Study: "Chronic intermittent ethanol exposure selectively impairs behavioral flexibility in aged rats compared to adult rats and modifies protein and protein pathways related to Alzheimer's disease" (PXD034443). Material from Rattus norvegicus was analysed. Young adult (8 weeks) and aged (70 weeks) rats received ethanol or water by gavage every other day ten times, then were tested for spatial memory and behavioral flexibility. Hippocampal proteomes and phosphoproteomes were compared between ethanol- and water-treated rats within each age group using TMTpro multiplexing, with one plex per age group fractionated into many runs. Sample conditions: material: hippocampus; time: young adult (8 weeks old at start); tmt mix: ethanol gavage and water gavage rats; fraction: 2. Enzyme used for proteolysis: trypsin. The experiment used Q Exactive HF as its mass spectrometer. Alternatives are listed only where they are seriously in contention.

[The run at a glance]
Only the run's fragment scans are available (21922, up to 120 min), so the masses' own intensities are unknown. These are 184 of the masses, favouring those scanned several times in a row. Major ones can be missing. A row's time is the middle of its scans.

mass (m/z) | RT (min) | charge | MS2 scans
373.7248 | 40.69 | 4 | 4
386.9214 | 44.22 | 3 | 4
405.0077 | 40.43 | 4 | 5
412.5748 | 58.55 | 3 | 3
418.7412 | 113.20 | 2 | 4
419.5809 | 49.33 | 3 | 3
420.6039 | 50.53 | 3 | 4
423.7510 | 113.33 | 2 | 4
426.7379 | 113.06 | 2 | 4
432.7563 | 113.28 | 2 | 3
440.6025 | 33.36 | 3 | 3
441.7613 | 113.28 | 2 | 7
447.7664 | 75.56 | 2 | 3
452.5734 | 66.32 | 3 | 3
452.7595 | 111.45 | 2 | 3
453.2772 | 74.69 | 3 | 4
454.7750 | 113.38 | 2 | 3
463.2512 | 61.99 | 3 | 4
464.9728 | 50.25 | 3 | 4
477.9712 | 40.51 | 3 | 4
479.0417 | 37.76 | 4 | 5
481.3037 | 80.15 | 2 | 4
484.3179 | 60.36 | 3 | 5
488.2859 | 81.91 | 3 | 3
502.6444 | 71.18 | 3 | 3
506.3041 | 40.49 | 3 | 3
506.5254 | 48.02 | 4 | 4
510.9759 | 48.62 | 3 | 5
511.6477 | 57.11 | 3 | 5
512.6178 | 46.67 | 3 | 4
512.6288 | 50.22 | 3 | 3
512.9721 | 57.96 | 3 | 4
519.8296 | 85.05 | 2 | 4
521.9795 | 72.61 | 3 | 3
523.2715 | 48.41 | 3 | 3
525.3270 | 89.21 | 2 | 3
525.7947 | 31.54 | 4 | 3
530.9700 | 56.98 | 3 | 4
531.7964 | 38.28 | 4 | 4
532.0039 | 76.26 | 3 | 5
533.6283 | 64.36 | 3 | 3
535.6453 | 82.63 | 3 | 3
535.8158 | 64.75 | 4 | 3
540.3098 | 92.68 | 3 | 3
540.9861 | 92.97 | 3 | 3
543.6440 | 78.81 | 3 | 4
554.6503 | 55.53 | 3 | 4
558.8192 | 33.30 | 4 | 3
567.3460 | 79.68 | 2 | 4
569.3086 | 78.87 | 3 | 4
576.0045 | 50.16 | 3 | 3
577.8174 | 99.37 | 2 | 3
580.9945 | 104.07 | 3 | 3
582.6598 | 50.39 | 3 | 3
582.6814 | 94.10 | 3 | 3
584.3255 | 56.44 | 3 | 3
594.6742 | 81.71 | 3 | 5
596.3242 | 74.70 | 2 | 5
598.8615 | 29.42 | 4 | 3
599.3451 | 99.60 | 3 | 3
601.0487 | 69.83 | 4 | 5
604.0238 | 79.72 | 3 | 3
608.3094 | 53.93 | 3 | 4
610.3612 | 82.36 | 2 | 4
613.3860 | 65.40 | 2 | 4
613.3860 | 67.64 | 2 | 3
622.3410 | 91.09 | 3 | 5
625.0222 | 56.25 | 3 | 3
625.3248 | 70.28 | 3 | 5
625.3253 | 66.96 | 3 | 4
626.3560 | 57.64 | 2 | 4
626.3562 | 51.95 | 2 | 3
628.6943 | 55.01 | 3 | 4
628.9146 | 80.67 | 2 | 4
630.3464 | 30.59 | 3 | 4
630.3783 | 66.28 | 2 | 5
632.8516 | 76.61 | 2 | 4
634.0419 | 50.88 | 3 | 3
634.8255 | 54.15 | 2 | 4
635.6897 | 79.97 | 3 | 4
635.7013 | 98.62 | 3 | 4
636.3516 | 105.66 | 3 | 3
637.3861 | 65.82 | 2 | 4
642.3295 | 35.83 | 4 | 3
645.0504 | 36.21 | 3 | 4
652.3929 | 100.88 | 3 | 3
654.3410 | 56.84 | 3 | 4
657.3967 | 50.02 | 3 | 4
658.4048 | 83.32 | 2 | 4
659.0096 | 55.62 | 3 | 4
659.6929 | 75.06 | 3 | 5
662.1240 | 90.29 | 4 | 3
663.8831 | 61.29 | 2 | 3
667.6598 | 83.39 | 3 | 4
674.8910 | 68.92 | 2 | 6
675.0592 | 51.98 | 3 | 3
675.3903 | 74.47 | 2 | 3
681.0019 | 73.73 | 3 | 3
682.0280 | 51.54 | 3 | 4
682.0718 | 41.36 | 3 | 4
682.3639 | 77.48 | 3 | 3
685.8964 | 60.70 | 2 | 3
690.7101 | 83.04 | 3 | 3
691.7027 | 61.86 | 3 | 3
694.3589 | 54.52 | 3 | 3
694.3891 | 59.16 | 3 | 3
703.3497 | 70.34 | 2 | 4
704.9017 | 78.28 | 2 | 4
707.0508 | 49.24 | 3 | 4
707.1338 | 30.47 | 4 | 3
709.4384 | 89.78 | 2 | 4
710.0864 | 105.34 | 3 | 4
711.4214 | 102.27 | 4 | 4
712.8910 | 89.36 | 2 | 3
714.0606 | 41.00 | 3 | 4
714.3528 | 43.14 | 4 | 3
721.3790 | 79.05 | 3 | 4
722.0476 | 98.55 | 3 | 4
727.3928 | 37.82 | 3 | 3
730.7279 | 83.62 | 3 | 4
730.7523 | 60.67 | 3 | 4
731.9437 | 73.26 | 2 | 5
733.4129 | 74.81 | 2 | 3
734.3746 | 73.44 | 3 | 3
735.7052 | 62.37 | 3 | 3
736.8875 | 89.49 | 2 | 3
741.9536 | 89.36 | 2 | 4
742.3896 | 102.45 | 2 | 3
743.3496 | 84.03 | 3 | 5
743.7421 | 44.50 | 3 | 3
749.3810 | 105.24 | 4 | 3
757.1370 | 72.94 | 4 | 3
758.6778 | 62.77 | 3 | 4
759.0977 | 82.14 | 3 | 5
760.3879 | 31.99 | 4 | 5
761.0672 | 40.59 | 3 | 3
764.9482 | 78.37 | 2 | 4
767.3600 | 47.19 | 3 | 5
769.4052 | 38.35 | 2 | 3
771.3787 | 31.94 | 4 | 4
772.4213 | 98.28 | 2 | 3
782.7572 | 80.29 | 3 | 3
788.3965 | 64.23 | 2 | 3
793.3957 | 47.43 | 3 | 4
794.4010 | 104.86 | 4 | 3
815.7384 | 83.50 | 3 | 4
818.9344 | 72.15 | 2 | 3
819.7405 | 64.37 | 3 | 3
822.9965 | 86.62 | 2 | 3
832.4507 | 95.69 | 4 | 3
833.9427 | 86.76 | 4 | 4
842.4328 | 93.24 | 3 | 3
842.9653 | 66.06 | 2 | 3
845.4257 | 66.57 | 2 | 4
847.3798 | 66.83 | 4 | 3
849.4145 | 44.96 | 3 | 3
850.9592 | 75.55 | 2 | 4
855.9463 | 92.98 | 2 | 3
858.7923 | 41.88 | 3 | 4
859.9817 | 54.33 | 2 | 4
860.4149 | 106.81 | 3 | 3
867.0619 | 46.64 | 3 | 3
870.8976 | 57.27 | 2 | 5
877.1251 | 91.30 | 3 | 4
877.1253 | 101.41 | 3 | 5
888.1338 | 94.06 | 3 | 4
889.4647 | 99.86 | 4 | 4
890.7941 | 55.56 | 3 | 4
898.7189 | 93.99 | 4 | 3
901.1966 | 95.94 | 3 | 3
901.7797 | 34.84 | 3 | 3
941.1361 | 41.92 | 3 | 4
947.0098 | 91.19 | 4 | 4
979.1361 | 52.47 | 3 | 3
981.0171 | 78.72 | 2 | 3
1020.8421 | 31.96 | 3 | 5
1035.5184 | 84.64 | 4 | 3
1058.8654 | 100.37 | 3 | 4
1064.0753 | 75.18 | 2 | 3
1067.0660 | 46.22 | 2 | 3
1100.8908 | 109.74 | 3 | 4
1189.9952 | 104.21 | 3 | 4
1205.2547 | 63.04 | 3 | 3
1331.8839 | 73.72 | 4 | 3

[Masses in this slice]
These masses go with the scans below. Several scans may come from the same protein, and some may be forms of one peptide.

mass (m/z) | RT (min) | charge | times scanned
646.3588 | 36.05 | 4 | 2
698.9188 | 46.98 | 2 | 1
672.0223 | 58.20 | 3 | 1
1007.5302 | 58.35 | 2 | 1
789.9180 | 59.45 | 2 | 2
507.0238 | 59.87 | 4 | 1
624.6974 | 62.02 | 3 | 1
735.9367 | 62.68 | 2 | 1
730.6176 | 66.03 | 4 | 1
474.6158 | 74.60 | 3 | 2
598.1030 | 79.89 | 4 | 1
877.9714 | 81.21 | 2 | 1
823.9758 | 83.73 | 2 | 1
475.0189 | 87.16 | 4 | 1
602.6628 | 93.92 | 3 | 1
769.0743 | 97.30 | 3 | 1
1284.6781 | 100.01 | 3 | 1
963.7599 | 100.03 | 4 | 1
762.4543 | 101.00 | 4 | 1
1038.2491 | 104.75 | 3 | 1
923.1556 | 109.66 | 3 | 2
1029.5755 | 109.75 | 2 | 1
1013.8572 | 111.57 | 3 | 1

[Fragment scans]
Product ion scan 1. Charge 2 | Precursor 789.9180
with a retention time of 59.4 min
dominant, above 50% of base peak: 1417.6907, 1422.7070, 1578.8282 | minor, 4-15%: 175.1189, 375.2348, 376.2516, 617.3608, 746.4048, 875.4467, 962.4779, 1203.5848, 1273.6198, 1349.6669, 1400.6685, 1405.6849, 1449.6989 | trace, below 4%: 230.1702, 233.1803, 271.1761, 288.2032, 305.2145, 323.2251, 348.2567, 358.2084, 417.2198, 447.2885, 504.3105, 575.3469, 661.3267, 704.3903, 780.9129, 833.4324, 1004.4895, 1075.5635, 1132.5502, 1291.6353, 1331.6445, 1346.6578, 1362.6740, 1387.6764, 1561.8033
Putative IDs:
  (tmtpro)-AAQEEELESLR	0.99
From: Coiled-coil domain-containing protein 22 (Ccdc22, P86182)
Assignments: 1578.8282 precursor | 175.1189 y1 | 1203.5848 y10 | 962.4779 b6 | 375.2348 y3 | 376.2516 b1 | 875.4467 y7 | 617.3608 y5 | 1273.6198 b9-18 | 746.4048 y6 | 833.4324 b5 | 704.3903 b4 | 1132.5502 y9 | 575.3469 b3 | 447.2885 b2 | 1004.4895 y8 | 305.2145 whole tag | 1075.5635 b7 | 348.2567 a1 | 780.9129 precursor-18(2+) | 1291.6353 b9 | 271.1761 y2-17 | 358.2084 y3-17 | 288.2032 y2

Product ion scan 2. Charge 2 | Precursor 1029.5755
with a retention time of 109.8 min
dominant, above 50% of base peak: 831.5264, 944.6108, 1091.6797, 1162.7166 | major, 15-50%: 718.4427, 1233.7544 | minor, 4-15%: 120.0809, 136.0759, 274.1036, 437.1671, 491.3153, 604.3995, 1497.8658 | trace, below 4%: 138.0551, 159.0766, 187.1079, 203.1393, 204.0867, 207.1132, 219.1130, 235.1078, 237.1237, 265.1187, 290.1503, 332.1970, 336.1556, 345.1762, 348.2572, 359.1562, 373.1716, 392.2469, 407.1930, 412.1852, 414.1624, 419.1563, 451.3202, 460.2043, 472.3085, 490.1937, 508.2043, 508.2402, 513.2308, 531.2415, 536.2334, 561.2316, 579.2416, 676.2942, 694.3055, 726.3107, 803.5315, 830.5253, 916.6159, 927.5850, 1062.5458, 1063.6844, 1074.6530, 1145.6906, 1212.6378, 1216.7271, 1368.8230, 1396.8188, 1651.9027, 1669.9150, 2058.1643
Putative IDs:
  (tmtpro)-SVINLLFAAYTGDVSAL	0.99
From: Glutaminase kidney isoform, mitochondrial (Gls, P13264)
Assignments: 944.6108 b6 | 831.5264 b5 | 1091.6797 b7 | 1162.7166 b8 | 718.4427 b4 | 1233.7544 b9 | 604.3995 b3 | 120.0809 Imm-F | 437.1671 int(YTGD) | 274.1036 int(TGD) | 136.0759 Imm-Y | 491.3153 b2 | 1497.8658 b11 | 265.1187 int(YT) | 1396.8188 b10 | 803.5315 a5 | 290.1503 int(FAA) | 1063.6844 a7 | 916.6159 a6 | 1651.9027 b13-18 | 392.2469 b1 | 927.5850 b6-17 | 159.0766 int(TG) | 373.1716 int(TGDV) | 219.1130 int(FA) | 1074.6530 b7-17 | 1145.6906 b8-17 | 336.1556 int(AYT) | 1368.8230 a10 | 187.1079 int(VS) | 332.1970 int(LFA) | 235.1078 int(AY) | 207.1132 int(AY-28) | 407.1930 int(AAYT) | 203.1393 y2 | 237.1237 int(YT-28) | 359.1562 int(GDVS) | 1669.9150 b13 | 1216.7271 b9-17

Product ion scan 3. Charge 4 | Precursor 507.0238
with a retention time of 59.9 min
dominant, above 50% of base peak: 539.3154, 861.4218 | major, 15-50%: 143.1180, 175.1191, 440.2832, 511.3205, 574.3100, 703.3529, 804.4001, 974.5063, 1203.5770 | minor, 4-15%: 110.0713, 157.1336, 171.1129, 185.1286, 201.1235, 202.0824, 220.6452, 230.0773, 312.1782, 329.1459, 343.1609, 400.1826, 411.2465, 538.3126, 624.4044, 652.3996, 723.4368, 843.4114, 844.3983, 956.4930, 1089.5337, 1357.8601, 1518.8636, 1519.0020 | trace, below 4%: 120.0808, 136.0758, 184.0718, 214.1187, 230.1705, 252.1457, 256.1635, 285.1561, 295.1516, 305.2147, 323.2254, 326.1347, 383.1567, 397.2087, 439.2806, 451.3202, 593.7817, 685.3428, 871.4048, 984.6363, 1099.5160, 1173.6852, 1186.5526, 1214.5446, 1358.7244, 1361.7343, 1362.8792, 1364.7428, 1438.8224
Putative IDs:
  (tmtpro)-YAIAVNDLGTEYVHR	0.99
From: Glutaminase kidney isoform, mitochondrial (Gls, P13264)
Assignments: 539.3154 b2 | 861.4218 y7 | 440.2832 a1 | 974.5063 y8 | 143.1180 int(AV-28) | 574.3100 y4 | 804.4001 y6 | 511.3205 a2 | 1203.5770 y10 | 703.3529 y5 | 175.1191 y1 | 1089.5337 y9 | 652.3996 b3 | 230.0773 int(ND) | 723.4368 b4 | 312.1782 y2 | 843.4114 y7-18 | 171.1129 int(AV) | 329.1459 int(VND) | 157.1336 int(AI-28) | 411.2465 y3 | 400.1826 int(AVND) | 185.1286 int(AI) | 110.0713 Imm-H | 343.1609 int(NDL) | 202.0824 int(ND-28) | 624.4044 a3 | 956.4930 y8-18 | 844.3983 y7-17 | 136.0758 Imm-Y | 1186.5526 y10-17 | 295.1516 y2-17 | 685.3428 y5-18 | 214.1187 int(VN) | 256.1635 int(AIA) | 305.2147 whole tag | 285.1561 int(AVN) | 593.7817 y10-17(2+)

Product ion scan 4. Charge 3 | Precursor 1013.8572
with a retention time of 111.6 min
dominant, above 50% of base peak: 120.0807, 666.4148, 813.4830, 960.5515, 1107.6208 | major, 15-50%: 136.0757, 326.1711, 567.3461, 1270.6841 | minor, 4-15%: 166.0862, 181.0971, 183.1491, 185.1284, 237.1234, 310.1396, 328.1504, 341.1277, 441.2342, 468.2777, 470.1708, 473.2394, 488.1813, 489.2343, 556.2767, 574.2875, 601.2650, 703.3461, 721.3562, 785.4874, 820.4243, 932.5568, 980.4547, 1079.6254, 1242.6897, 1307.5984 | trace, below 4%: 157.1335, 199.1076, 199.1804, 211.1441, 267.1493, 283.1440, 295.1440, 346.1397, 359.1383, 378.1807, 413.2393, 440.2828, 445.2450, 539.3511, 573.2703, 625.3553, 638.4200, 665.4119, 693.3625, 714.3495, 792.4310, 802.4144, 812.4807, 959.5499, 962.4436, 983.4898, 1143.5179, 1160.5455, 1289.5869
Putative IDs:
  (tmtpro)-YVVFFFYPLDFTFVC(cam)PTEIIAF	0.90
From: Peroxiredoxin-1 (Prdx1, Q63716)
Assignments: 120.0807 Imm-F | 813.4830 b4 | 960.5515 b5 | 1107.6208 b6 | 666.4148 b3 | 1270.6841 b7 | 136.0757 Imm-Y | 326.1711 int(PLD) | 567.3461 b2 | 468.2777 b1 | 1079.6254 a6 | 328.1504 int(PTE) | 1242.6897 a7 | 441.2342 int(PTEI) | 488.1813 int(C(cam)PTE) | 932.5568 a5 | 310.1396 int(PTE-18) | 166.0862 y1 | 721.3562 int(PLDFTF) | 183.1491 int(PL-28) | 473.2394 int(PLDF) | 237.1234 y2 | 181.0971 int(PT-18) | 574.2875 int(PLDFT) | 785.4874 a4 | 489.2343 int(YPLD) | 341.1277 int(C(cam)PT-18) | 185.1284 int(IA) | 211.1441 int(PL) | 157.1335 int(IA-28) | 359.1383 int(C(cam)PT) | 267.1493 int(FF-28) | 199.1076 int(PT) | 295.1440 int(FF) | 638.4200 a3 | 539.3511 a2 | 440.2828 a1 | 625.3553 int(PTEIIA)

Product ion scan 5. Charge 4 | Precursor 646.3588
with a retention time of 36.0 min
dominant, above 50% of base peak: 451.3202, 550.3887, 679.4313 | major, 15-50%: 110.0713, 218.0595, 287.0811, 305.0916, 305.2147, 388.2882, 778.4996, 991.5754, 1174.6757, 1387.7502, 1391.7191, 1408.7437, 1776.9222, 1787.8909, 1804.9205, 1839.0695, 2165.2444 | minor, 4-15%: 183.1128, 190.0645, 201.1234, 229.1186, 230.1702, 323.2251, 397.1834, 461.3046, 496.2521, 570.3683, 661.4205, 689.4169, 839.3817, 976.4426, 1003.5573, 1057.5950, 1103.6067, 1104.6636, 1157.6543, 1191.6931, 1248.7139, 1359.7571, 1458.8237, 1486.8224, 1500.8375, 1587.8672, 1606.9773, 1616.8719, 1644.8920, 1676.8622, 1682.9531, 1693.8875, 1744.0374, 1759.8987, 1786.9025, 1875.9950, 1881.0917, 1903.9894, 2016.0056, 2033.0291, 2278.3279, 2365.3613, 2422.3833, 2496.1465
Putative IDs:
  C(cam)GSLGNIHHK(tmtpro)PGGGQVEVK(tmtpro)	0.99
From: Microtubule-associated protein tau (Mapt, P19332)
Assignments: 451.3202 y1 | 550.3887 y2 | 679.4313 y3 | 1804.9205 b15 | 1174.6757 y9 | 305.0916 b3 | 1408.7437 b10 | 110.0713 Imm-H | 218.0595 b2 | 305.2147 whole tag | 1391.7191 b10-17 | 2165.2444 y15 | 1787.8909 b15-17 | 287.0811 b3-18 | 1776.9222 a15 | 778.4996 y4 | 661.4205 y3-18 | 1676.8622 b14 | 397.1834 int(PGGGQ) | 1606.9773 y10 | 2365.3613 y17 | 1903.9894 b16 | 570.3683 int(HK(tmtpro)) | 976.4426 b9 | 2033.0291 b17 | 190.0645 a2 | 183.1128 int(SL-18) | 1786.9025 b15-18 | 201.1234 int(SL) | 2278.3279 y16 | 839.3817 b8 | 2422.3833 y18 | 1157.6543 y9-17 | 1744.0374 y11 | 1881.0917 y12 | 1875.9950 a16 | 496.2521 int(PGGGQV) | 229.1186 int(VE) | 2016.0056 b17-17

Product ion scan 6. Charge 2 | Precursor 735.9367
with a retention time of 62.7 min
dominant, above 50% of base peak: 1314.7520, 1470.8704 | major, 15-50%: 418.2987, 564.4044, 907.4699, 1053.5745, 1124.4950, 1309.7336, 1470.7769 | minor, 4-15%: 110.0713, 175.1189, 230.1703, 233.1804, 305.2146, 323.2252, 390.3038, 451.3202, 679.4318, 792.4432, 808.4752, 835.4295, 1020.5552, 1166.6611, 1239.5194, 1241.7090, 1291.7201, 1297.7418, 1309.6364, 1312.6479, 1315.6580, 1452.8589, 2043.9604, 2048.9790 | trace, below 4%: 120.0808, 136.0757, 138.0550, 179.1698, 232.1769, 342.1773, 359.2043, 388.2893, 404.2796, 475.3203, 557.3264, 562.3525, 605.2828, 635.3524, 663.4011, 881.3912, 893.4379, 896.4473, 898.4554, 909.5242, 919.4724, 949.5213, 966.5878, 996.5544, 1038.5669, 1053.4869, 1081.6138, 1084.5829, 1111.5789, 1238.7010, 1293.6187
Putative IDs:
  (tmtpro)-IGSTEN(deam)LK(tmtpro)	0.99
From: Microtubule-associated protein tau (Mapt, P19332)
Assignments: 1470.8704 precursor | 907.4699 b6 | 1053.5745 y7 | 418.2987 b1 | 564.4044 y2 | 451.3202 y1 | 305.2146 whole tag | 390.3038 a1 | 1020.5552 b7 | 679.4318 y3 | 792.4432 b5 | 808.4752 y4 | 909.5242 y5 | 562.3525 b3 | 475.3203 b2 | 996.5544 y6 | 663.4011 b4

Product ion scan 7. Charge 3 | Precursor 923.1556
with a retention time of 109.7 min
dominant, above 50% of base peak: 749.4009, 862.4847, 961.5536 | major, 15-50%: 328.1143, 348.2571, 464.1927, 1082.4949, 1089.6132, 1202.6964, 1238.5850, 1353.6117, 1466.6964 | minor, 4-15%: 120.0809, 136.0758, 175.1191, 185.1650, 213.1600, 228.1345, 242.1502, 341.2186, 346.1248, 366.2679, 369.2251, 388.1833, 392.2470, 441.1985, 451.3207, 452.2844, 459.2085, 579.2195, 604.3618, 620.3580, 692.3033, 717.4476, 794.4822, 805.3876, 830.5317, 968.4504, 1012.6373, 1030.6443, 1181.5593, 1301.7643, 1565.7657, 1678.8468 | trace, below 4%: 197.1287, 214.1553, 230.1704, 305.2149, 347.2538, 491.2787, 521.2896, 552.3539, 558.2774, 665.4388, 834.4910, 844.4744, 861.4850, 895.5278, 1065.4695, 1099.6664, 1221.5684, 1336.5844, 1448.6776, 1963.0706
Putative IDs:
  (tmtpro)-SEVELVQLVIDGVNYLIDC(cam)ER	0.99
From: Creatine kinase U-type, mitochondrial (Ckmt1, P25809)
Assignments: 862.4847 b5 | 749.4009 b4 | 961.5536 b6 | 1238.5850 y10 | 1353.6117 y11 | 1466.6964 y12 | 1089.6132 b7 | 1202.6964 b8 | 1082.4949 y8 | 464.1927 y3 | 1565.7657 y13 | 579.2195 y4 | 805.3876 y6 | 968.4504 y7 | 692.3033 y5 | 620.3580 b3 | 228.1345 int(VQ) | 175.1191 y1 | 341.2186 int(LVQ) | 1181.5593 y9 | 136.0758 Imm-Y | 1301.7643 b9 | 392.2470 b1 | 185.1650 int(LV-28) | 1678.8468 y14 | 242.1502 int(QL) | 213.1600 int(LV) | 521.2896 b2 | 1448.6776 y12-18 | 1221.5684 y10-17 | 305.2149 whole tag | 214.1553 int(QL-28) | 1336.5844 y11-17 | 1963.0706 b15 | 844.4744 b5-18 | 834.4910 a5 | 1065.4695 y8-17

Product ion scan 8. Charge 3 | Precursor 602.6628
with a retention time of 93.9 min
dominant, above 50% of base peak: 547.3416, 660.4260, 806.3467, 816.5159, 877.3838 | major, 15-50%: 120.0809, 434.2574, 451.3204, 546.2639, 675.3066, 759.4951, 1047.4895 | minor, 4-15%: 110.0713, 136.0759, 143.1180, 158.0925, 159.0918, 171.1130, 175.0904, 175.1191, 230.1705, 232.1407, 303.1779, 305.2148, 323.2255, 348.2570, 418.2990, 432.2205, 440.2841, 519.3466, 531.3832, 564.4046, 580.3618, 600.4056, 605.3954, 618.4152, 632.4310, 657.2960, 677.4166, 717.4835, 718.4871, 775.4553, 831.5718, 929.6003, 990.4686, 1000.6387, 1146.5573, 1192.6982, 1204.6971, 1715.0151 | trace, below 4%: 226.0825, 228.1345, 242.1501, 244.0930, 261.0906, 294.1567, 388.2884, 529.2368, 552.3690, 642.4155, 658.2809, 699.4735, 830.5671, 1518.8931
Putative IDs:
  (tmtpro)-ELLVGLAMENEAGR	0.99
From: Activator of HSP90 ATPase homolog 2 (Ahsa2, A0A8I6ACS3)
Assignments: 660.4260 b3 | 816.5159 b5 | 806.3467 y7 | 877.3838 y8 | 547.3416 b2 | 675.3066 y6 | 1047.4895 y10 | 759.4951 b4 | 546.2639 y5 | 434.2574 b1 | 303.1779 y3 | 143.1180 int(GL-28) | 175.1191 y1 | 929.6003 b6 | 305.2148 whole tag | 632.4310 a3 | 990.4686 y9 | 171.1130 int(GL) | 519.3466 a2 | 232.1407 y2 | 432.2205 y4 | 1146.5573 y11 | 1000.6387 b7 | 657.2960 y6-18 | 158.0925 y1-17 | 244.0930 int(EN) | 529.2368 y5-17 | 242.1501 int(GLA) | 261.0906 int(ME) | 642.4155 b3-18 | 658.2809 y6-17 | 226.0825 int(EN-18)

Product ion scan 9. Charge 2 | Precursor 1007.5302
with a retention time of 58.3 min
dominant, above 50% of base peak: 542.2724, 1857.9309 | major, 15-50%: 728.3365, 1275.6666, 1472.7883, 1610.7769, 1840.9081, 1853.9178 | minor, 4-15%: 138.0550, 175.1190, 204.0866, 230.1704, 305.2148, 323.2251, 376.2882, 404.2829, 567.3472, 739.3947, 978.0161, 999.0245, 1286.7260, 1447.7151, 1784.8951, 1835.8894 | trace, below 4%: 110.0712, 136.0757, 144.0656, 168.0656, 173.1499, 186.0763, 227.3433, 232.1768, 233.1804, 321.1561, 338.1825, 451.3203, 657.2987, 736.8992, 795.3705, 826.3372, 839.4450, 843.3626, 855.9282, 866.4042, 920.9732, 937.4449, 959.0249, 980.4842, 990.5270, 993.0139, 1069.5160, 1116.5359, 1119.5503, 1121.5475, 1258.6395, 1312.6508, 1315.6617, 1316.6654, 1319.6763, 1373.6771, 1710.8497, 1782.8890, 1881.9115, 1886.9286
Putative IDs:
  (tmtpro)-VYGDK(tmtpro)DADGFYR	0.99
From: RIMS-binding protein 2 (Rimbp2, Q9JIR1)
Assignments: 542.2724 y4 | 728.3365 y6 | 1275.6666 y8 | 1472.7883 b8 | 1610.7769 y11 | 404.2829 b1 | 1286.7260 b6 | 175.1190 y1 | 1447.7151 y10 | 739.3947 b4 | 305.2148 whole tag | 376.2882 a1 | 999.0245 precursor-17(2+) | 567.3472 b2 | 843.3626 y7 | 657.2987 y5 | 136.0757 Imm-Y | 321.1561 y2-17 | 1373.6771 y9-17 | 338.1825 y2 | 736.8992 b8(2+) | 826.3372 y7-17 | 1258.6395 y8-17

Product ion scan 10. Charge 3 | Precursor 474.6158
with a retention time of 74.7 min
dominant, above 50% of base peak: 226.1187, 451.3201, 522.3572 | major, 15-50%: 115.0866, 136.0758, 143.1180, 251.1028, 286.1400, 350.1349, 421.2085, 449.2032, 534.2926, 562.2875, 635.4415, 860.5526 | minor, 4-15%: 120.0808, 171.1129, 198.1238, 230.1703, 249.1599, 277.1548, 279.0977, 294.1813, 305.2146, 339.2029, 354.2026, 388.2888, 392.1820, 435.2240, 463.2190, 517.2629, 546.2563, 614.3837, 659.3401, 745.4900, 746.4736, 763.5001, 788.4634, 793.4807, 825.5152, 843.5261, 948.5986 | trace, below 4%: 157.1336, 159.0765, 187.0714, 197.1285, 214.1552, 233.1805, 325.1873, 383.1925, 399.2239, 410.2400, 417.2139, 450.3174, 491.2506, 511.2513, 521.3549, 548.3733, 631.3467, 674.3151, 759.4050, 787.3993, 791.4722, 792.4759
Putative IDs:
  VADYIPQLAK(tmtpro)	0.99
From: Glutaminase kidney isoform, mitochondrial (Gls, P13264)
Assignments: 522.3572 y2 | 451.3201 y1 | 226.1187 int(PQ) | 635.4415 y3 | 286.1400 b3 | 136.0758 Imm-Y | 421.2085 a4 | 449.2032 b4 | 562.2875 b5 | 860.5526 y5 | 350.1349 int(ADY) | 143.1180 a2 | 251.1028 int(DY-28) | 534.2926 a5 | 746.4736 y4-17 | 171.1129 b2 | 463.2190 int(ADYI) | 198.1238 int(PQ-28) | 339.2029 int(IPQ) | 279.0977 int(DY) | 843.5261 y5-17 | 392.1820 int(DYI) | 249.1599 int(YI-28) | 305.2146 whole tag | 745.4900 y4-18 | 763.5001 y4 | 659.3401 b6 | 277.1548 int(YI) | 787.3993 b7 | 187.0714 int(AD) | 410.2400 int(PQLA) | 759.4050 a7 | 159.0765 int(AD-28) | 631.3467 a6

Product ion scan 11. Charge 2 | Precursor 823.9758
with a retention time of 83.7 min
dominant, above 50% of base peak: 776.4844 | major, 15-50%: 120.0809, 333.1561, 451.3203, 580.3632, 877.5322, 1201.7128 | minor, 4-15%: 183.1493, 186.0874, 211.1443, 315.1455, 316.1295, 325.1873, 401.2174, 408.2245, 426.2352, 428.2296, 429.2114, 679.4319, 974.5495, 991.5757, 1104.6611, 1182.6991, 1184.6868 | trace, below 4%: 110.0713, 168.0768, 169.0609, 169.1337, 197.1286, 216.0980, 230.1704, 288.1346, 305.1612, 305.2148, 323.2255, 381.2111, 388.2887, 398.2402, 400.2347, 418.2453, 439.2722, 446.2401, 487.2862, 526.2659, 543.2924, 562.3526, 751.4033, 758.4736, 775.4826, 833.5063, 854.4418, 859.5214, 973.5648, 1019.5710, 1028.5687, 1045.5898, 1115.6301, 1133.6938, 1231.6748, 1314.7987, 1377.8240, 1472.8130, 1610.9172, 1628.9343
Putative IDs:
  QGFLPLNTPVEK(tmtpro)	0.99
From: RIMS-binding protein 2 (Rimbp2, Q9JIR1)
Assignments: 776.4844 y4 | 333.1561 b3 | 1201.7128 y8 | 580.3632 y2 | 451.3203 y1 | 877.5322 y5 | 120.0809 Imm-F | 325.1873 int(PLN) | 991.5757 y6 | 183.1493 int(LP-28) | 186.0874 b2 | 426.2352 int(PLNT) | 1184.6868 y8-17 | 211.1443 int(LP) | 316.1295 b3-17 | 679.4319 y3 | 315.1455 b3-18 | 974.5495 y6-17 | 428.2296 b4-18 | 429.2114 b4-17 | 1104.6611 y7 | 859.5214 y5-18 | 305.1612 a3 | 305.2148 whole tag | 168.0768 b2-18 | 216.0980 int(NT) | 446.2401 b4 | 487.2862 y6-18(2+) | 1314.7987 y9 | 973.5648 y6-18 | 758.4736 y4-18 | 418.2453 a4 | 562.3526 y2-18 | 169.1337 int(PV-28) | 526.2659 b5-17 | 169.0609 b2-17 | 543.2924 b5 | 854.4418 b8-17 | 197.1286 int(PV)

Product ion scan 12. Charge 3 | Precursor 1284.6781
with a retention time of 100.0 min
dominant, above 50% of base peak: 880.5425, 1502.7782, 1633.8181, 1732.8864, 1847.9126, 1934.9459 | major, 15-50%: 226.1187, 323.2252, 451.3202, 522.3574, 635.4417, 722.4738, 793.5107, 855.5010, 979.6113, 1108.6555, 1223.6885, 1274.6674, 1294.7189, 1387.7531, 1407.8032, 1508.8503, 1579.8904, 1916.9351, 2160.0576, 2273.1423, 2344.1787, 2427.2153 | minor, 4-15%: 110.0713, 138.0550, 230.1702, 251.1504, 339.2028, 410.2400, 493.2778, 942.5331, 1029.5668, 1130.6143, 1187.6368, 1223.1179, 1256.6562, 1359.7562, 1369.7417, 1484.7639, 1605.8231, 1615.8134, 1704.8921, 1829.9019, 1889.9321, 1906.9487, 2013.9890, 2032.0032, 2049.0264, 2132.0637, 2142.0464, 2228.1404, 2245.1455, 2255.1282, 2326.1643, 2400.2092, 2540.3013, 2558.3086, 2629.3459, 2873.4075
Putative IDs:
  (tmtpro)-HLSNVSSTGSIDMVDSPQLATLADEVSASLAK(tmtpro)	0.99
From: Microtubule-associated protein tau (Mapt, P19332)
Assignments: 1502.7782 b12 | 880.5425 y6 | 1847.9126 b15 | 1934.9459 b16 | 1732.8864 b14 | 1633.8181 b13 | 1294.7189 y10 | 722.4738 y4 | 522.3574 y2 | 2160.0576 b18 | 451.3202 y1 | 2273.1423 b19 | 1223.6885 y9 | 793.5107 y5 | 2344.1787 b20 | 979.6113 y7 | 1508.8503 y12 | 635.4417 y3 | 2427.2153 b21-18 | 1916.9351 b16-18 | 1387.7531 b11 | 1274.6674 b10 | 1108.6555 y8 | 1407.8032 y11 | 1579.8904 y13 | 226.1187 int(PQ) | 855.5010 b5 | 2142.0464 b18-18 | 1369.7417 b11-18 | 339.2028 int(PQL) | 1256.6562 b10-18 | 2032.0032 b17 | 942.5331 b6 | 1829.9019 b15-18 | 2255.1282 b19-18 | 2132.0637 a18 | 2540.3013 b22-18 | 2013.9890 b17-18 | 1187.6368 b9 | 2326.1643 b20-18 | 2245.1455 a19 | 1704.8921 a14 | 410.2400 int(PQLA) | 1605.8231 y29(2+) | 1484.7639 b12-18 | 1130.6143 b8 | 1359.7562 a11 | 1223.1179 b21(2+) | 1906.9487 a16 | 1615.8134 b13-18 | 2629.3459 b23 | 1029.5668 b7 | 2558.3086 b22 | 110.0713 Imm-H | 2873.4075 b25

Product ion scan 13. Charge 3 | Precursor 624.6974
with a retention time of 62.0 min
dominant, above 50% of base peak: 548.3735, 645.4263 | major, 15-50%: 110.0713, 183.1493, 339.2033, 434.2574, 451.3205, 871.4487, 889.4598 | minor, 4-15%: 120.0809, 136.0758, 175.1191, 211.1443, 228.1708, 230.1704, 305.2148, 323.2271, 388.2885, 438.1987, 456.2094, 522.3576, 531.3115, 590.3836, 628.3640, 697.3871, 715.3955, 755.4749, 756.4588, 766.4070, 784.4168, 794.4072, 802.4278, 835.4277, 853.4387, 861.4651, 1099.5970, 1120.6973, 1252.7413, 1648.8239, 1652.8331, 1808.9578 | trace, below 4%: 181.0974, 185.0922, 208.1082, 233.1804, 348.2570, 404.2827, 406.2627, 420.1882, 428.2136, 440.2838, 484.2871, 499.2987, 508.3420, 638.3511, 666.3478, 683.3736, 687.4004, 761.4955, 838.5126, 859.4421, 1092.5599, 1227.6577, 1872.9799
Putative IDs:
  (tmtpro)-EPPSSSPLQPPK(tmtpro)	0.99
From: La ribonucleoprotein 4B (Larp4b, A0A8I6AUI4)
Assignments: 645.4263 y3 | 548.3735 y2 | 434.2574 b1 | 451.3205 y1 | 871.4487 b6-18 | 889.4598 b6 | 339.2033 int(PLQ) | 183.1493 int(PL-28) | 715.3955 b4 | 531.3115 b2 | 305.2148 whole tag | 211.1443 int(PL) | 756.4588 y4-17 | 784.4168 b5-18 | 802.4278 b5 | 755.4749 y4-18 | 628.3640 b3 | 456.2094 int(PPSSS) | 861.4651 a6 | 1099.5970 b8 | 697.3871 b4-18 | 406.2627 a1 | 687.4004 a4 | 185.0922 int(PS) | 1227.6577 b9

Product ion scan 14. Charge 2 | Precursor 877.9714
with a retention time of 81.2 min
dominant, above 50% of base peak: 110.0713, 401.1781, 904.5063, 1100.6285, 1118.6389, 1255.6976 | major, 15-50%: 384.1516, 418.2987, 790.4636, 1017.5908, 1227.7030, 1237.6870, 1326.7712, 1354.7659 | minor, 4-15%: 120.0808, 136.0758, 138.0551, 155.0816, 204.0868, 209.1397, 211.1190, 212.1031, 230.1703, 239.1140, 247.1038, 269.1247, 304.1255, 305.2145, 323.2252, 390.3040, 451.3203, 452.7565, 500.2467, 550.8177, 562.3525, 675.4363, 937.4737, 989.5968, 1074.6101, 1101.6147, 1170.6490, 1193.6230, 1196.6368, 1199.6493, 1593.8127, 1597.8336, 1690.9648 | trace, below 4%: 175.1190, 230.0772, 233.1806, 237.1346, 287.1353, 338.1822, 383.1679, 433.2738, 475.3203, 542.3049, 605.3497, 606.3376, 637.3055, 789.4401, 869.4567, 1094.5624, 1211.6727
Putative IDs:
  (tmtpro)-IGSLDNITHVPGGGN	0.99
From: Microtubule-associated protein tau (Mapt, P19332)
Assignments: 1118.6389 b8 | 401.1781 y5 | 110.0713 Imm-H | 1255.6976 b9 | 904.5063 b6 | 1100.6285 b8-18 | 1017.5908 b7 | 1237.6870 b9-18 | 384.1516 y5-17 | 790.4636 b5 | 1227.7030 a9 | 1354.7659 b10 | 418.2987 b1 | 1326.7712 a10 | 269.1247 int(PGGG) | 500.2467 y6 | 675.4363 b4 | 989.5968 a7 | 305.2145 whole tag | 562.3525 b3 | 155.0816 int(PG) | 212.1031 int(PGG) | 304.1255 y4 | 1101.6147 b8-17 | 211.1190 int(TH-28) | 390.3040 a1 | 239.1140 int(TH) | 247.1038 y3 | 209.1397 int(HV-28) | 338.1822 int(THV) | 475.3203 b2 | 237.1346 int(HV) | 869.4567 precursor-17(2+) | 637.3055 y7 | 230.0772 y3-17

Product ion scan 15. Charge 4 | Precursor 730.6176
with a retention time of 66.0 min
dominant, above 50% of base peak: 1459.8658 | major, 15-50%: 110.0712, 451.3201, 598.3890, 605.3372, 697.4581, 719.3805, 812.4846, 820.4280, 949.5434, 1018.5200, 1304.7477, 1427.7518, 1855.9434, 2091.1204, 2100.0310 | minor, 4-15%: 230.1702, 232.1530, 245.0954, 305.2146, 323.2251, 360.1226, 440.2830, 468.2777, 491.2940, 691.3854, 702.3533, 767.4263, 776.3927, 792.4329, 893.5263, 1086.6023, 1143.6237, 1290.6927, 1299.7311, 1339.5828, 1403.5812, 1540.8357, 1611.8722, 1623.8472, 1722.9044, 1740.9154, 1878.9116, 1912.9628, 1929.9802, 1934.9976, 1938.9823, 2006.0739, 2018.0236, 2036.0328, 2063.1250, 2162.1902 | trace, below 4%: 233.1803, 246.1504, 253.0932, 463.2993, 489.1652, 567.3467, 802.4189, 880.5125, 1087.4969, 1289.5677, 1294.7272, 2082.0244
Putative IDs:
  (tmtpro)-WNNTPM(ox)DEALHFGHHDVFK(tmtpro)	0.99
From: Glutaminase kidney isoform, mitochondrial (Gls, P13264)
Assignments: 719.3805 b3 | 820.4280 b4 | 605.3372 b2 | 1427.7518 y9 | 2100.0310 y15 | 598.3890 y2 | 110.0712 Imm-H | 949.5434 y5 | 812.4846 y4 | 1855.9434 y13 | 451.3201 y1 | 697.4581 y3 | 1290.6927 y8 | 491.2940 b1 | 1611.8722 y11 | 1540.8357 y10 | 1938.9823 y14-64 | 1143.6237 y7 | 1740.9154 y12 | 2036.0328 y15-64 | 792.4329 a4 | 305.2146 whole tag | 360.1226 int(PM(ox)D) | 1722.9044 y12-18 | 1086.6023 y6 | 702.3533 b3-17 | 691.3854 a3 | 245.0954 int(PM(ox)) | 2082.0244 y15-18 | 253.0932 int(HD) | 489.1652 int(PM(ox)DE) | 802.4189 b4-18 | 463.2993 a1

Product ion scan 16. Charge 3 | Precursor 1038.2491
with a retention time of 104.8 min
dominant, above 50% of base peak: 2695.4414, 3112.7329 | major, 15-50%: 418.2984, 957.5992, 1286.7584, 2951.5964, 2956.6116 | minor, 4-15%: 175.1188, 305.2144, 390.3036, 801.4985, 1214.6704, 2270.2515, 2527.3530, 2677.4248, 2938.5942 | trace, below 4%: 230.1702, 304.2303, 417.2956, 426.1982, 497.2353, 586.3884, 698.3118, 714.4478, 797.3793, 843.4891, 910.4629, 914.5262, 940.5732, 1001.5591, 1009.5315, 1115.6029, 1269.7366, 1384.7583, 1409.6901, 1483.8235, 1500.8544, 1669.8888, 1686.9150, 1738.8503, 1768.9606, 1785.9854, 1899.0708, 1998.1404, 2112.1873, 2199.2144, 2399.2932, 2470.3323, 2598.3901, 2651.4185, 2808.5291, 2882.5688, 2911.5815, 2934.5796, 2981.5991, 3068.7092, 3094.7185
Putative IDs:
  (tmtpro)-IPAGAEASNVLVGEVDTLDRPIVAFVR	0.99
From: Electroneutral sodium bicarbonate exchanger 1 (Slc4a8, Q6RVG2)
Assignments: 2695.4414 y26 | 3112.7329 precursor | 418.2984 b1 | 957.5992 y8 | 1286.7584 y11 | 390.3036 a1 | 2677.4248 y26-18 | 2270.2515 y21 | 305.2144 whole tag | 2527.3530 y24 | 801.4985 y7 | 175.1188 y1 | 1214.6704 b10 | 1500.8544 y13 | 2598.3901 y25 | 2199.2144 y20 | 1669.8888 y15-17 | 2399.2932 y22 | 1899.0708 y17 | 1686.9150 y15 | 914.5262 b7 | 843.4891 b6 | 940.5732 y8-17 | 714.4478 b5 | 2470.3323 y23 | 2112.1873 y19 | 1785.9854 y16 | 1998.1404 y18 | 586.3884 b3 | 1384.7583 y12-17 | 426.1982 int(PAGAE) | 1115.6029 b9 | 1001.5591 b8 | 1269.7366 y11-17 | 497.2353 int(PAGAEA) | 1768.9606 y16-17

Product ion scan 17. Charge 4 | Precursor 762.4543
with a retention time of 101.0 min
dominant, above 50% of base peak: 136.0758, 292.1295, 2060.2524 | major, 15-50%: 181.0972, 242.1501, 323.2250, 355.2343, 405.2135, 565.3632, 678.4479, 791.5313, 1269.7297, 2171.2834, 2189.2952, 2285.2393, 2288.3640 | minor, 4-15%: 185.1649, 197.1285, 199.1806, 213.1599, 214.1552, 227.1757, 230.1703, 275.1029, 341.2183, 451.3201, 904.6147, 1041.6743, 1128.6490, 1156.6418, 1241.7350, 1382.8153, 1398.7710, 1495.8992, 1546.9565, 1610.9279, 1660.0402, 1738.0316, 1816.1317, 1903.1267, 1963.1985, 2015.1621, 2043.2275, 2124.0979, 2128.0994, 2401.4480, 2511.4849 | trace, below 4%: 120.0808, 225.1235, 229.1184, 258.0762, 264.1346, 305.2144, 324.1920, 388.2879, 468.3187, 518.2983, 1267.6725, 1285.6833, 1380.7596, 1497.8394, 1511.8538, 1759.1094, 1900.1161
Putative IDs:
  (tmtpro)-YQLLQLVEPFGVISNHLILNK(tmtpro)	0.90
From: Matrin-3 (Matr3, P43244)
Assignments: 136.0758 Imm-Y | 678.4479 y3 | 791.5313 y4 | 355.2343 int(QLL) | 565.3632 y2 | 451.3201 y1 | 904.6147 y5 | 1241.7350 b19(2+) | 1738.0316 y13-18 | 1128.6490 b17(2+) | 1041.6743 y6 | 341.2183 int(QLV) | 120.0808 Imm-F | 468.3187 int(LLQL) | 305.2144 whole tag

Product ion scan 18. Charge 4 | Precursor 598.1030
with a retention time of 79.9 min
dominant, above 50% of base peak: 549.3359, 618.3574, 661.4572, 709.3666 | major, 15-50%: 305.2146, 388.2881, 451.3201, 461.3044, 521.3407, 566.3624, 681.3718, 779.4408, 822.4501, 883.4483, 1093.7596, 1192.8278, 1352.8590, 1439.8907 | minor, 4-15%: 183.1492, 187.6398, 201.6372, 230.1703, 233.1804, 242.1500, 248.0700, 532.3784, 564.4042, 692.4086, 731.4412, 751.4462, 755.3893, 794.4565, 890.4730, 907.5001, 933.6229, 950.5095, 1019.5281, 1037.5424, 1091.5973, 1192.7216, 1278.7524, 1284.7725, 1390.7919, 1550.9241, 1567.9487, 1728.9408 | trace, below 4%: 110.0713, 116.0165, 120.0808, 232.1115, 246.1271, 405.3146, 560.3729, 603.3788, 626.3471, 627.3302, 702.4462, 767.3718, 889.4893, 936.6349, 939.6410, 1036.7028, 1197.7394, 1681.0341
Putative IDs:
  (tmtpro)-PFC(cam)LQSC(cam)VK(tmtpro)PLK(tmtpro)	0.99
From: Glutaminase kidney isoform, mitochondrial (Gls, P13264)
Assignments: 661.4572 y3 | 709.3666 b3 | 549.3359 b2 | 1439.8907 y7 | 305.2146 whole tag | 822.4501 b4 | 1093.7596 y4 | 451.3201 y1 | 779.4408 int(SC(cam)VK(tmtpro)) | 681.3718 a3 | 1192.8278 y5 | 1352.8590 y6 | 521.3407 a2 | 564.4042 y2 | 1567.9487 y8 | 950.5095 b5 | 1550.9241 y8-17 | 692.4086 int(C(cam)VK(tmtpro)) | 794.4565 a4 | 1037.5424 b6 | 532.3784 int(VK(tmtpro)) | 242.1500 int(LQ) | 1019.5281 b6-18 | 248.0700 int(SC(cam)) | 1728.9408 b9 | 120.0808 Imm-F | 1681.0341 y9

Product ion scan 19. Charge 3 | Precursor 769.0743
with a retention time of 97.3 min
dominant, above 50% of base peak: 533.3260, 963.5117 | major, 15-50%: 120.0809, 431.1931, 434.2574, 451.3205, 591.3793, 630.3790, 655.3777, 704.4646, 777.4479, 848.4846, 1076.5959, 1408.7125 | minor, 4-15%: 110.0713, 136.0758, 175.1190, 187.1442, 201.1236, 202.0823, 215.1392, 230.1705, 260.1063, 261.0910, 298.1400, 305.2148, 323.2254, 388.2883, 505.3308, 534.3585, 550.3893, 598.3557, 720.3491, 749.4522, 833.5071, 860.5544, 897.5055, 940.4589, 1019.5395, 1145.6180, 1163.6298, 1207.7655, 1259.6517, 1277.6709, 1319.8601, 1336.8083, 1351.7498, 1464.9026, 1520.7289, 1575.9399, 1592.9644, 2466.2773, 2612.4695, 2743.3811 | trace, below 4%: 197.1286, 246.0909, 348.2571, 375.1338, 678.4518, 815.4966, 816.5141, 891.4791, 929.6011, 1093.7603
Putative IDs:
  (tmtpro)-EVPFADLSNMEIGM(ox)K(tmtpro)	0.99
From: Scaffold protein ILK (Ilk, Q99J82)
Assignments: 963.5117 b6 | 533.3260 b2 | 655.3777 y3 | 591.3793 y3-64 | 777.4479 b4 | 451.3205 y1 | 848.4846 b5 | 431.1931 int(PFAD) | 704.4646 y4-64 | 1076.5959 b7 | 630.3790 b3 | 434.2574 b1 | 1408.7125 b10 | 120.0809 Imm-F | 1163.6298 b8 | 1145.6180 b8-18 | 598.3557 y2 | 833.5071 y5-64 | 897.5055 y5 | 305.2148 whole tag | 1277.6709 b9 | 534.3585 y2-64 | 505.3308 a2 | 201.1236 int(LS) | 261.0910 int(ME) | 749.4522 a4 | 1520.7289 b11-17 | 202.0823 int(SN) | 1259.6517 b9-18 | 246.0909 int(NM) | 375.1338 int(NME) | 197.1286 int(VP)

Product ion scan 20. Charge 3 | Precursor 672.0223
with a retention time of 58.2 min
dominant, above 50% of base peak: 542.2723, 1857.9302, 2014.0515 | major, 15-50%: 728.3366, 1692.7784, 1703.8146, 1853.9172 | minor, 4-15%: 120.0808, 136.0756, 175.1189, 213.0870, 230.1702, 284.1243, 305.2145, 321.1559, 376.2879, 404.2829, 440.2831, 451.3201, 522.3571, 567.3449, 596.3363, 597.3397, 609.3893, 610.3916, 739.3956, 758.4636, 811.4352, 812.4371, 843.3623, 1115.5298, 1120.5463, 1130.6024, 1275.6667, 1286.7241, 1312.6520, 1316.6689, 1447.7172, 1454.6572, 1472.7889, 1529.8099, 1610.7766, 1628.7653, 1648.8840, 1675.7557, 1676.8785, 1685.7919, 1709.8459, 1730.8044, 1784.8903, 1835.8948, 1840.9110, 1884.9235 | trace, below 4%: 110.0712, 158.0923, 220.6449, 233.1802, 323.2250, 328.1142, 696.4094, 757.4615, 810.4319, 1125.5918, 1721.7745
Same neutral mass as scan 9, at another charge and at about the same time. Shared peaks include that scan's b8, y1, y4, y6, y7, y8, y10 and y11.
Putative IDs:
  (tmtpro)-VYGDK(tmtpro)DADGFYR	0.99
From: RIMS-binding protein 2 (Rimbp2, Q9JIR1)
Assignments: 542.2723 y4 | 2014.0515 precursor | 728.3366 y6 | 1610.7766 y11 | 175.1189 y1 | 404.2829 b1 | 1472.7889 b8 | 1275.6667 y8 | 1529.8099 b9 | 1286.7241 b6 | 739.3956 b4 | 136.0756 Imm-Y | 305.2145 whole tag | 120.0808 Imm-F | 321.1559 y2-17 | 376.2879 a1 | 1676.8785 b10 | 1648.8840 a10 | 567.3449 b2 | 1447.7172 y10 | 843.3623 y7 | 158.0923 y1-17

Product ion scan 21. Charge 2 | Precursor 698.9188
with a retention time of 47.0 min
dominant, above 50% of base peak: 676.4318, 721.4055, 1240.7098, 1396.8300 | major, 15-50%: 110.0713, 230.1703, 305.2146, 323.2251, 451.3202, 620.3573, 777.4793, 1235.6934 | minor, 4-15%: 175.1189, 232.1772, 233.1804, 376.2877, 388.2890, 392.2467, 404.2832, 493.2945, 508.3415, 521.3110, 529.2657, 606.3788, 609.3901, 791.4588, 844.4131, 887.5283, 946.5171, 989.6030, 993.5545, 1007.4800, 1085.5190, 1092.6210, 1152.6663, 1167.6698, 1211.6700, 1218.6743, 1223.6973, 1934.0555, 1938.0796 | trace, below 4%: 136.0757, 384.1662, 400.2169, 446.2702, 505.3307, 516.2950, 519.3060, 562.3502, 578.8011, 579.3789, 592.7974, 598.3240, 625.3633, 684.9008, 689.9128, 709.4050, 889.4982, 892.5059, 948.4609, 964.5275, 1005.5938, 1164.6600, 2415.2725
Putative IDs:
  (tmtpro)-STLDPQK(tmtpro)	0.85
  none of these	0.15
Assignments: 1396.8300 precursor | 676.4318 y3 | 721.4055 b4 | 451.3202 y1 | 305.2146 whole tag | 791.4588 y4 | 392.2467 b1 | 493.2945 b2 | 946.5171 b6 | 606.3788 b3 | 579.3789 y2 | 689.9128 precursor-18(2+) | 1005.5938 y6 | 562.3502 y2-17

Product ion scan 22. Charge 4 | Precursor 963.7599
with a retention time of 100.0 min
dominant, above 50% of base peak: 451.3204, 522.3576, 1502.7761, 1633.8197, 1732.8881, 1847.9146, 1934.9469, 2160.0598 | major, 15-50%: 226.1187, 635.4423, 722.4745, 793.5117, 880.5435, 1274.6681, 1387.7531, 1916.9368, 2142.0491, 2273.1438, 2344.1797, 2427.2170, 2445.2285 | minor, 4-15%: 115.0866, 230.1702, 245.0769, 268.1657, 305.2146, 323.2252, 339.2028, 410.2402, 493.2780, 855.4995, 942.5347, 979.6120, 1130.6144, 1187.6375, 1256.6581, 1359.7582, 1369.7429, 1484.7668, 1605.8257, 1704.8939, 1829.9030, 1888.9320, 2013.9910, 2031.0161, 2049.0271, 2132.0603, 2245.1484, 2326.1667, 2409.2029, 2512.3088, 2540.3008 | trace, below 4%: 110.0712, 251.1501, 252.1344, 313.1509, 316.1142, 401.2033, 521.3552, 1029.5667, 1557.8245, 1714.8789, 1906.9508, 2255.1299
The same neutral mass as scan 12, in a different charge state and at about the same time. Shared peaks include that scan's y1, y2, y3, y4, y5, y6, y7 and y29(2+).
Putative IDs:
  (tmtpro)-HLSNVSSTGSIDMVDSPQLATLADEVSASLAK(tmtpro)	0.99
From: Microtubule-associated protein tau (Mapt, P19332)
Assignments: 1934.9469 b16 | 522.3576 y2 | 1502.7761 b12 | 1732.8881 b14 | 1633.8197 b13 | 1847.9146 b15 | 451.3204 y1 | 2160.0598 b18 | 722.4745 y4 | 2273.1438 b19 | 1916.9368 b16-18 | 880.5435 y6 | 226.1187 int(PQ) | 635.4423 y3 | 2427.2170 b21-18 | 2344.1797 b20 | 793.5117 y5 | 2142.0491 b18-18 | 1387.7531 b11 | 2445.2285 b21 | 1274.6681 b10 | 1369.7429 b11-18 | 339.2028 int(PQL) | 1256.6581 b10-18 | 855.4995 b5 | 2540.3008 b22-18 | 2326.1667 b20-18 | 979.6120 y7 | 2013.9910 b17-18 | 1704.8939 a14 | 2132.0603 a18 | 410.2402 int(PQLA) | 1187.6375 b9 | 1130.6144 b8 | 245.0769 int(DE) | 1605.8257 y29(2+) | 942.5347 b6 | 2245.1484 a19 | 1829.9030 b15-18 | 1484.7668 b12-18 | 1359.7582 a11 | 305.2146 whole tag | 1906.9508 a16 | 401.2033 int(TLAD) | 316.1142 int(ADE) | 110.0712 Imm-H | 313.1509 int(SPQ) | 1029.5667 b7 | 1714.8789 b14-18 | 2255.1299 b19-18

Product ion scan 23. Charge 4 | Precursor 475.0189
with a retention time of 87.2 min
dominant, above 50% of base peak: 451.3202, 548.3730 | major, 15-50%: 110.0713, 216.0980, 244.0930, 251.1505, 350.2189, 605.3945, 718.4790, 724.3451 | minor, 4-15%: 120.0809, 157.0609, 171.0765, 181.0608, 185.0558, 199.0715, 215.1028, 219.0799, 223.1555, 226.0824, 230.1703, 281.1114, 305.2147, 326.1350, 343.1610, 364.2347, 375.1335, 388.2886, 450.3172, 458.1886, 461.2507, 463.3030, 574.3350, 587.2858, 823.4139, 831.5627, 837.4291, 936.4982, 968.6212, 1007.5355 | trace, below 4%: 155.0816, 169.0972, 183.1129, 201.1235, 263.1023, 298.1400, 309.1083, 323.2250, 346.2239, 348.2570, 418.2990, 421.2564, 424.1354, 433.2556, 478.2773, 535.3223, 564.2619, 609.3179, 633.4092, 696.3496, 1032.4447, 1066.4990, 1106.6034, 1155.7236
Putative IDs:
  NEVDMQVLHLLGPK(tmtpro)	0.99
From: Glutamine--tRNA ligase (Qars1, Q66H61)
Assignments: 451.3202 y1 | 548.3730 y2 | 605.3945 y3 | 244.0930 b2 | 110.0713 Imm-H | 216.0980 a2 | 718.4790 y4 | 251.1505 int(LH) | 350.2189 int(VLH) | 226.0824 b2-18 | 305.2147 whole tag | 343.1610 b3 | 831.5627 y5 | 458.1886 b4 | 364.2347 int(LHL) | 223.1555 int(LH-28) | 968.6212 y6 | 375.1335 int(DMQ) | 463.3030 int(VLHL) | 326.1350 b3-17 | 215.1028 int(VD) | 421.2564 int(HLLG) | 478.2773 int(QVLH) | 155.0816 int(GP) | 1066.4990 b9

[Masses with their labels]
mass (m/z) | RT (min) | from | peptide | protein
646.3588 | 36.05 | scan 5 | C(cam)GSLGNIHHK(tmtpro)PGGGQVEVK(tmtpro) | Mapt
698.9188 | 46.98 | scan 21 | (tmtpro)-STLDPQK(tmtpro) | -
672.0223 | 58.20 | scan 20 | (tmtpro)-VYGDK(tmtpro)DADGFYR | Rimbp2
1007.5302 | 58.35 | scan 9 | (tmtpro)-VYGDK(tmtpro)DADGFYR | Rimbp2
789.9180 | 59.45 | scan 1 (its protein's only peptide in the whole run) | (tmtpro)-AAQEEELESLR | Ccdc22 (rests on one peptide)
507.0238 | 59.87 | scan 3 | (tmtpro)-YAIAVNDLGTEYVHR | Gls
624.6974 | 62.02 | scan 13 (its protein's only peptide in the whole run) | (tmtpro)-EPPSSSPLQPPK(tmtpro) | Larp4b (rests on one peptide)
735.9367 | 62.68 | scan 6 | (tmtpro)-IGSTEN(deam)LK(tmtpro) | Mapt
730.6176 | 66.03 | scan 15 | (tmtpro)-WNNTPM(ox)DEALHFGHHDVFK(tmtpro) | Gls
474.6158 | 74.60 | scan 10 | VADYIPQLAK(tmtpro) | Gls
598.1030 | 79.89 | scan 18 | (tmtpro)-PFC(cam)LQSC(cam)VK(tmtpro)PLK(tmtpro) | Gls
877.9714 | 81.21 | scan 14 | (tmtpro)-IGSLDNITHVPGGGN | Mapt
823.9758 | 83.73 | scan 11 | QGFLPLNTPVEK(tmtpro) | Rimbp2
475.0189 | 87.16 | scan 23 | NEVDMQVLHLLGPK(tmtpro) | Qars1
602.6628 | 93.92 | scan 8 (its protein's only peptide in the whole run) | (tmtpro)-ELLVGLAMENEAGR | Ahsa2 (rests on one peptide)
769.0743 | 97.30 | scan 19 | (tmtpro)-EVPFADLSNMEIGM(ox)K(tmtpro) | Ilk
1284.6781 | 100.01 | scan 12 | (tmtpro)-HLSNVSSTGSIDMVDSPQLATLADEVSASLAK(tmtpro) | Mapt
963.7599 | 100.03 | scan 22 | (tmtpro)-HLSNVSSTGSIDMVDSPQLATLADEVSASLAK(tmtpro) | Mapt
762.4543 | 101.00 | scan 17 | (tmtpro)-YQLLQLVEPFGVISNHLILNK(tmtpro) | Matr3
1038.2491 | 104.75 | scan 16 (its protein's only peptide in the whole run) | (tmtpro)-IPAGAEASNVLVGEVDTLDRPIVAFVR | Slc4a8 (rests on one peptide)
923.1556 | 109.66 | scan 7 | (tmtpro)-SEVELVQLVIDGVNYLIDC(cam)ER | Ckmt1
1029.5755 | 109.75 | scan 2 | (tmtpro)-SVINLLFAAYTGDVSAL | Gls
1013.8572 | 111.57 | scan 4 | (tmtpro)-YVVFFFYPLDFTFVC(cam)PTEIIAF | Prdx1

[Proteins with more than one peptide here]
- Scans 2, 3, 10, 15 and 18: 5 peptides of Glutaminase kidney isoform, mitochondrial (Gls, P13264). These scans cover residues 251-260, 286-312, 558-574 and 624-642 of its 674 residues.
- Scans 5, 6, 12, 14 and 22: 4 peptides of Microtubule-associated protein tau (Mapt, P19332). These scans cover residues 571-578, 633-651, 665-679 and 718-749 of its 752 residues.
- Scans 9, 11 and 20: 2 peptides of RIMS-binding protein 2 (Rimbp2, Q9JIR1). These scans cover residues 885-896 and 928-939 of its 1049 residues.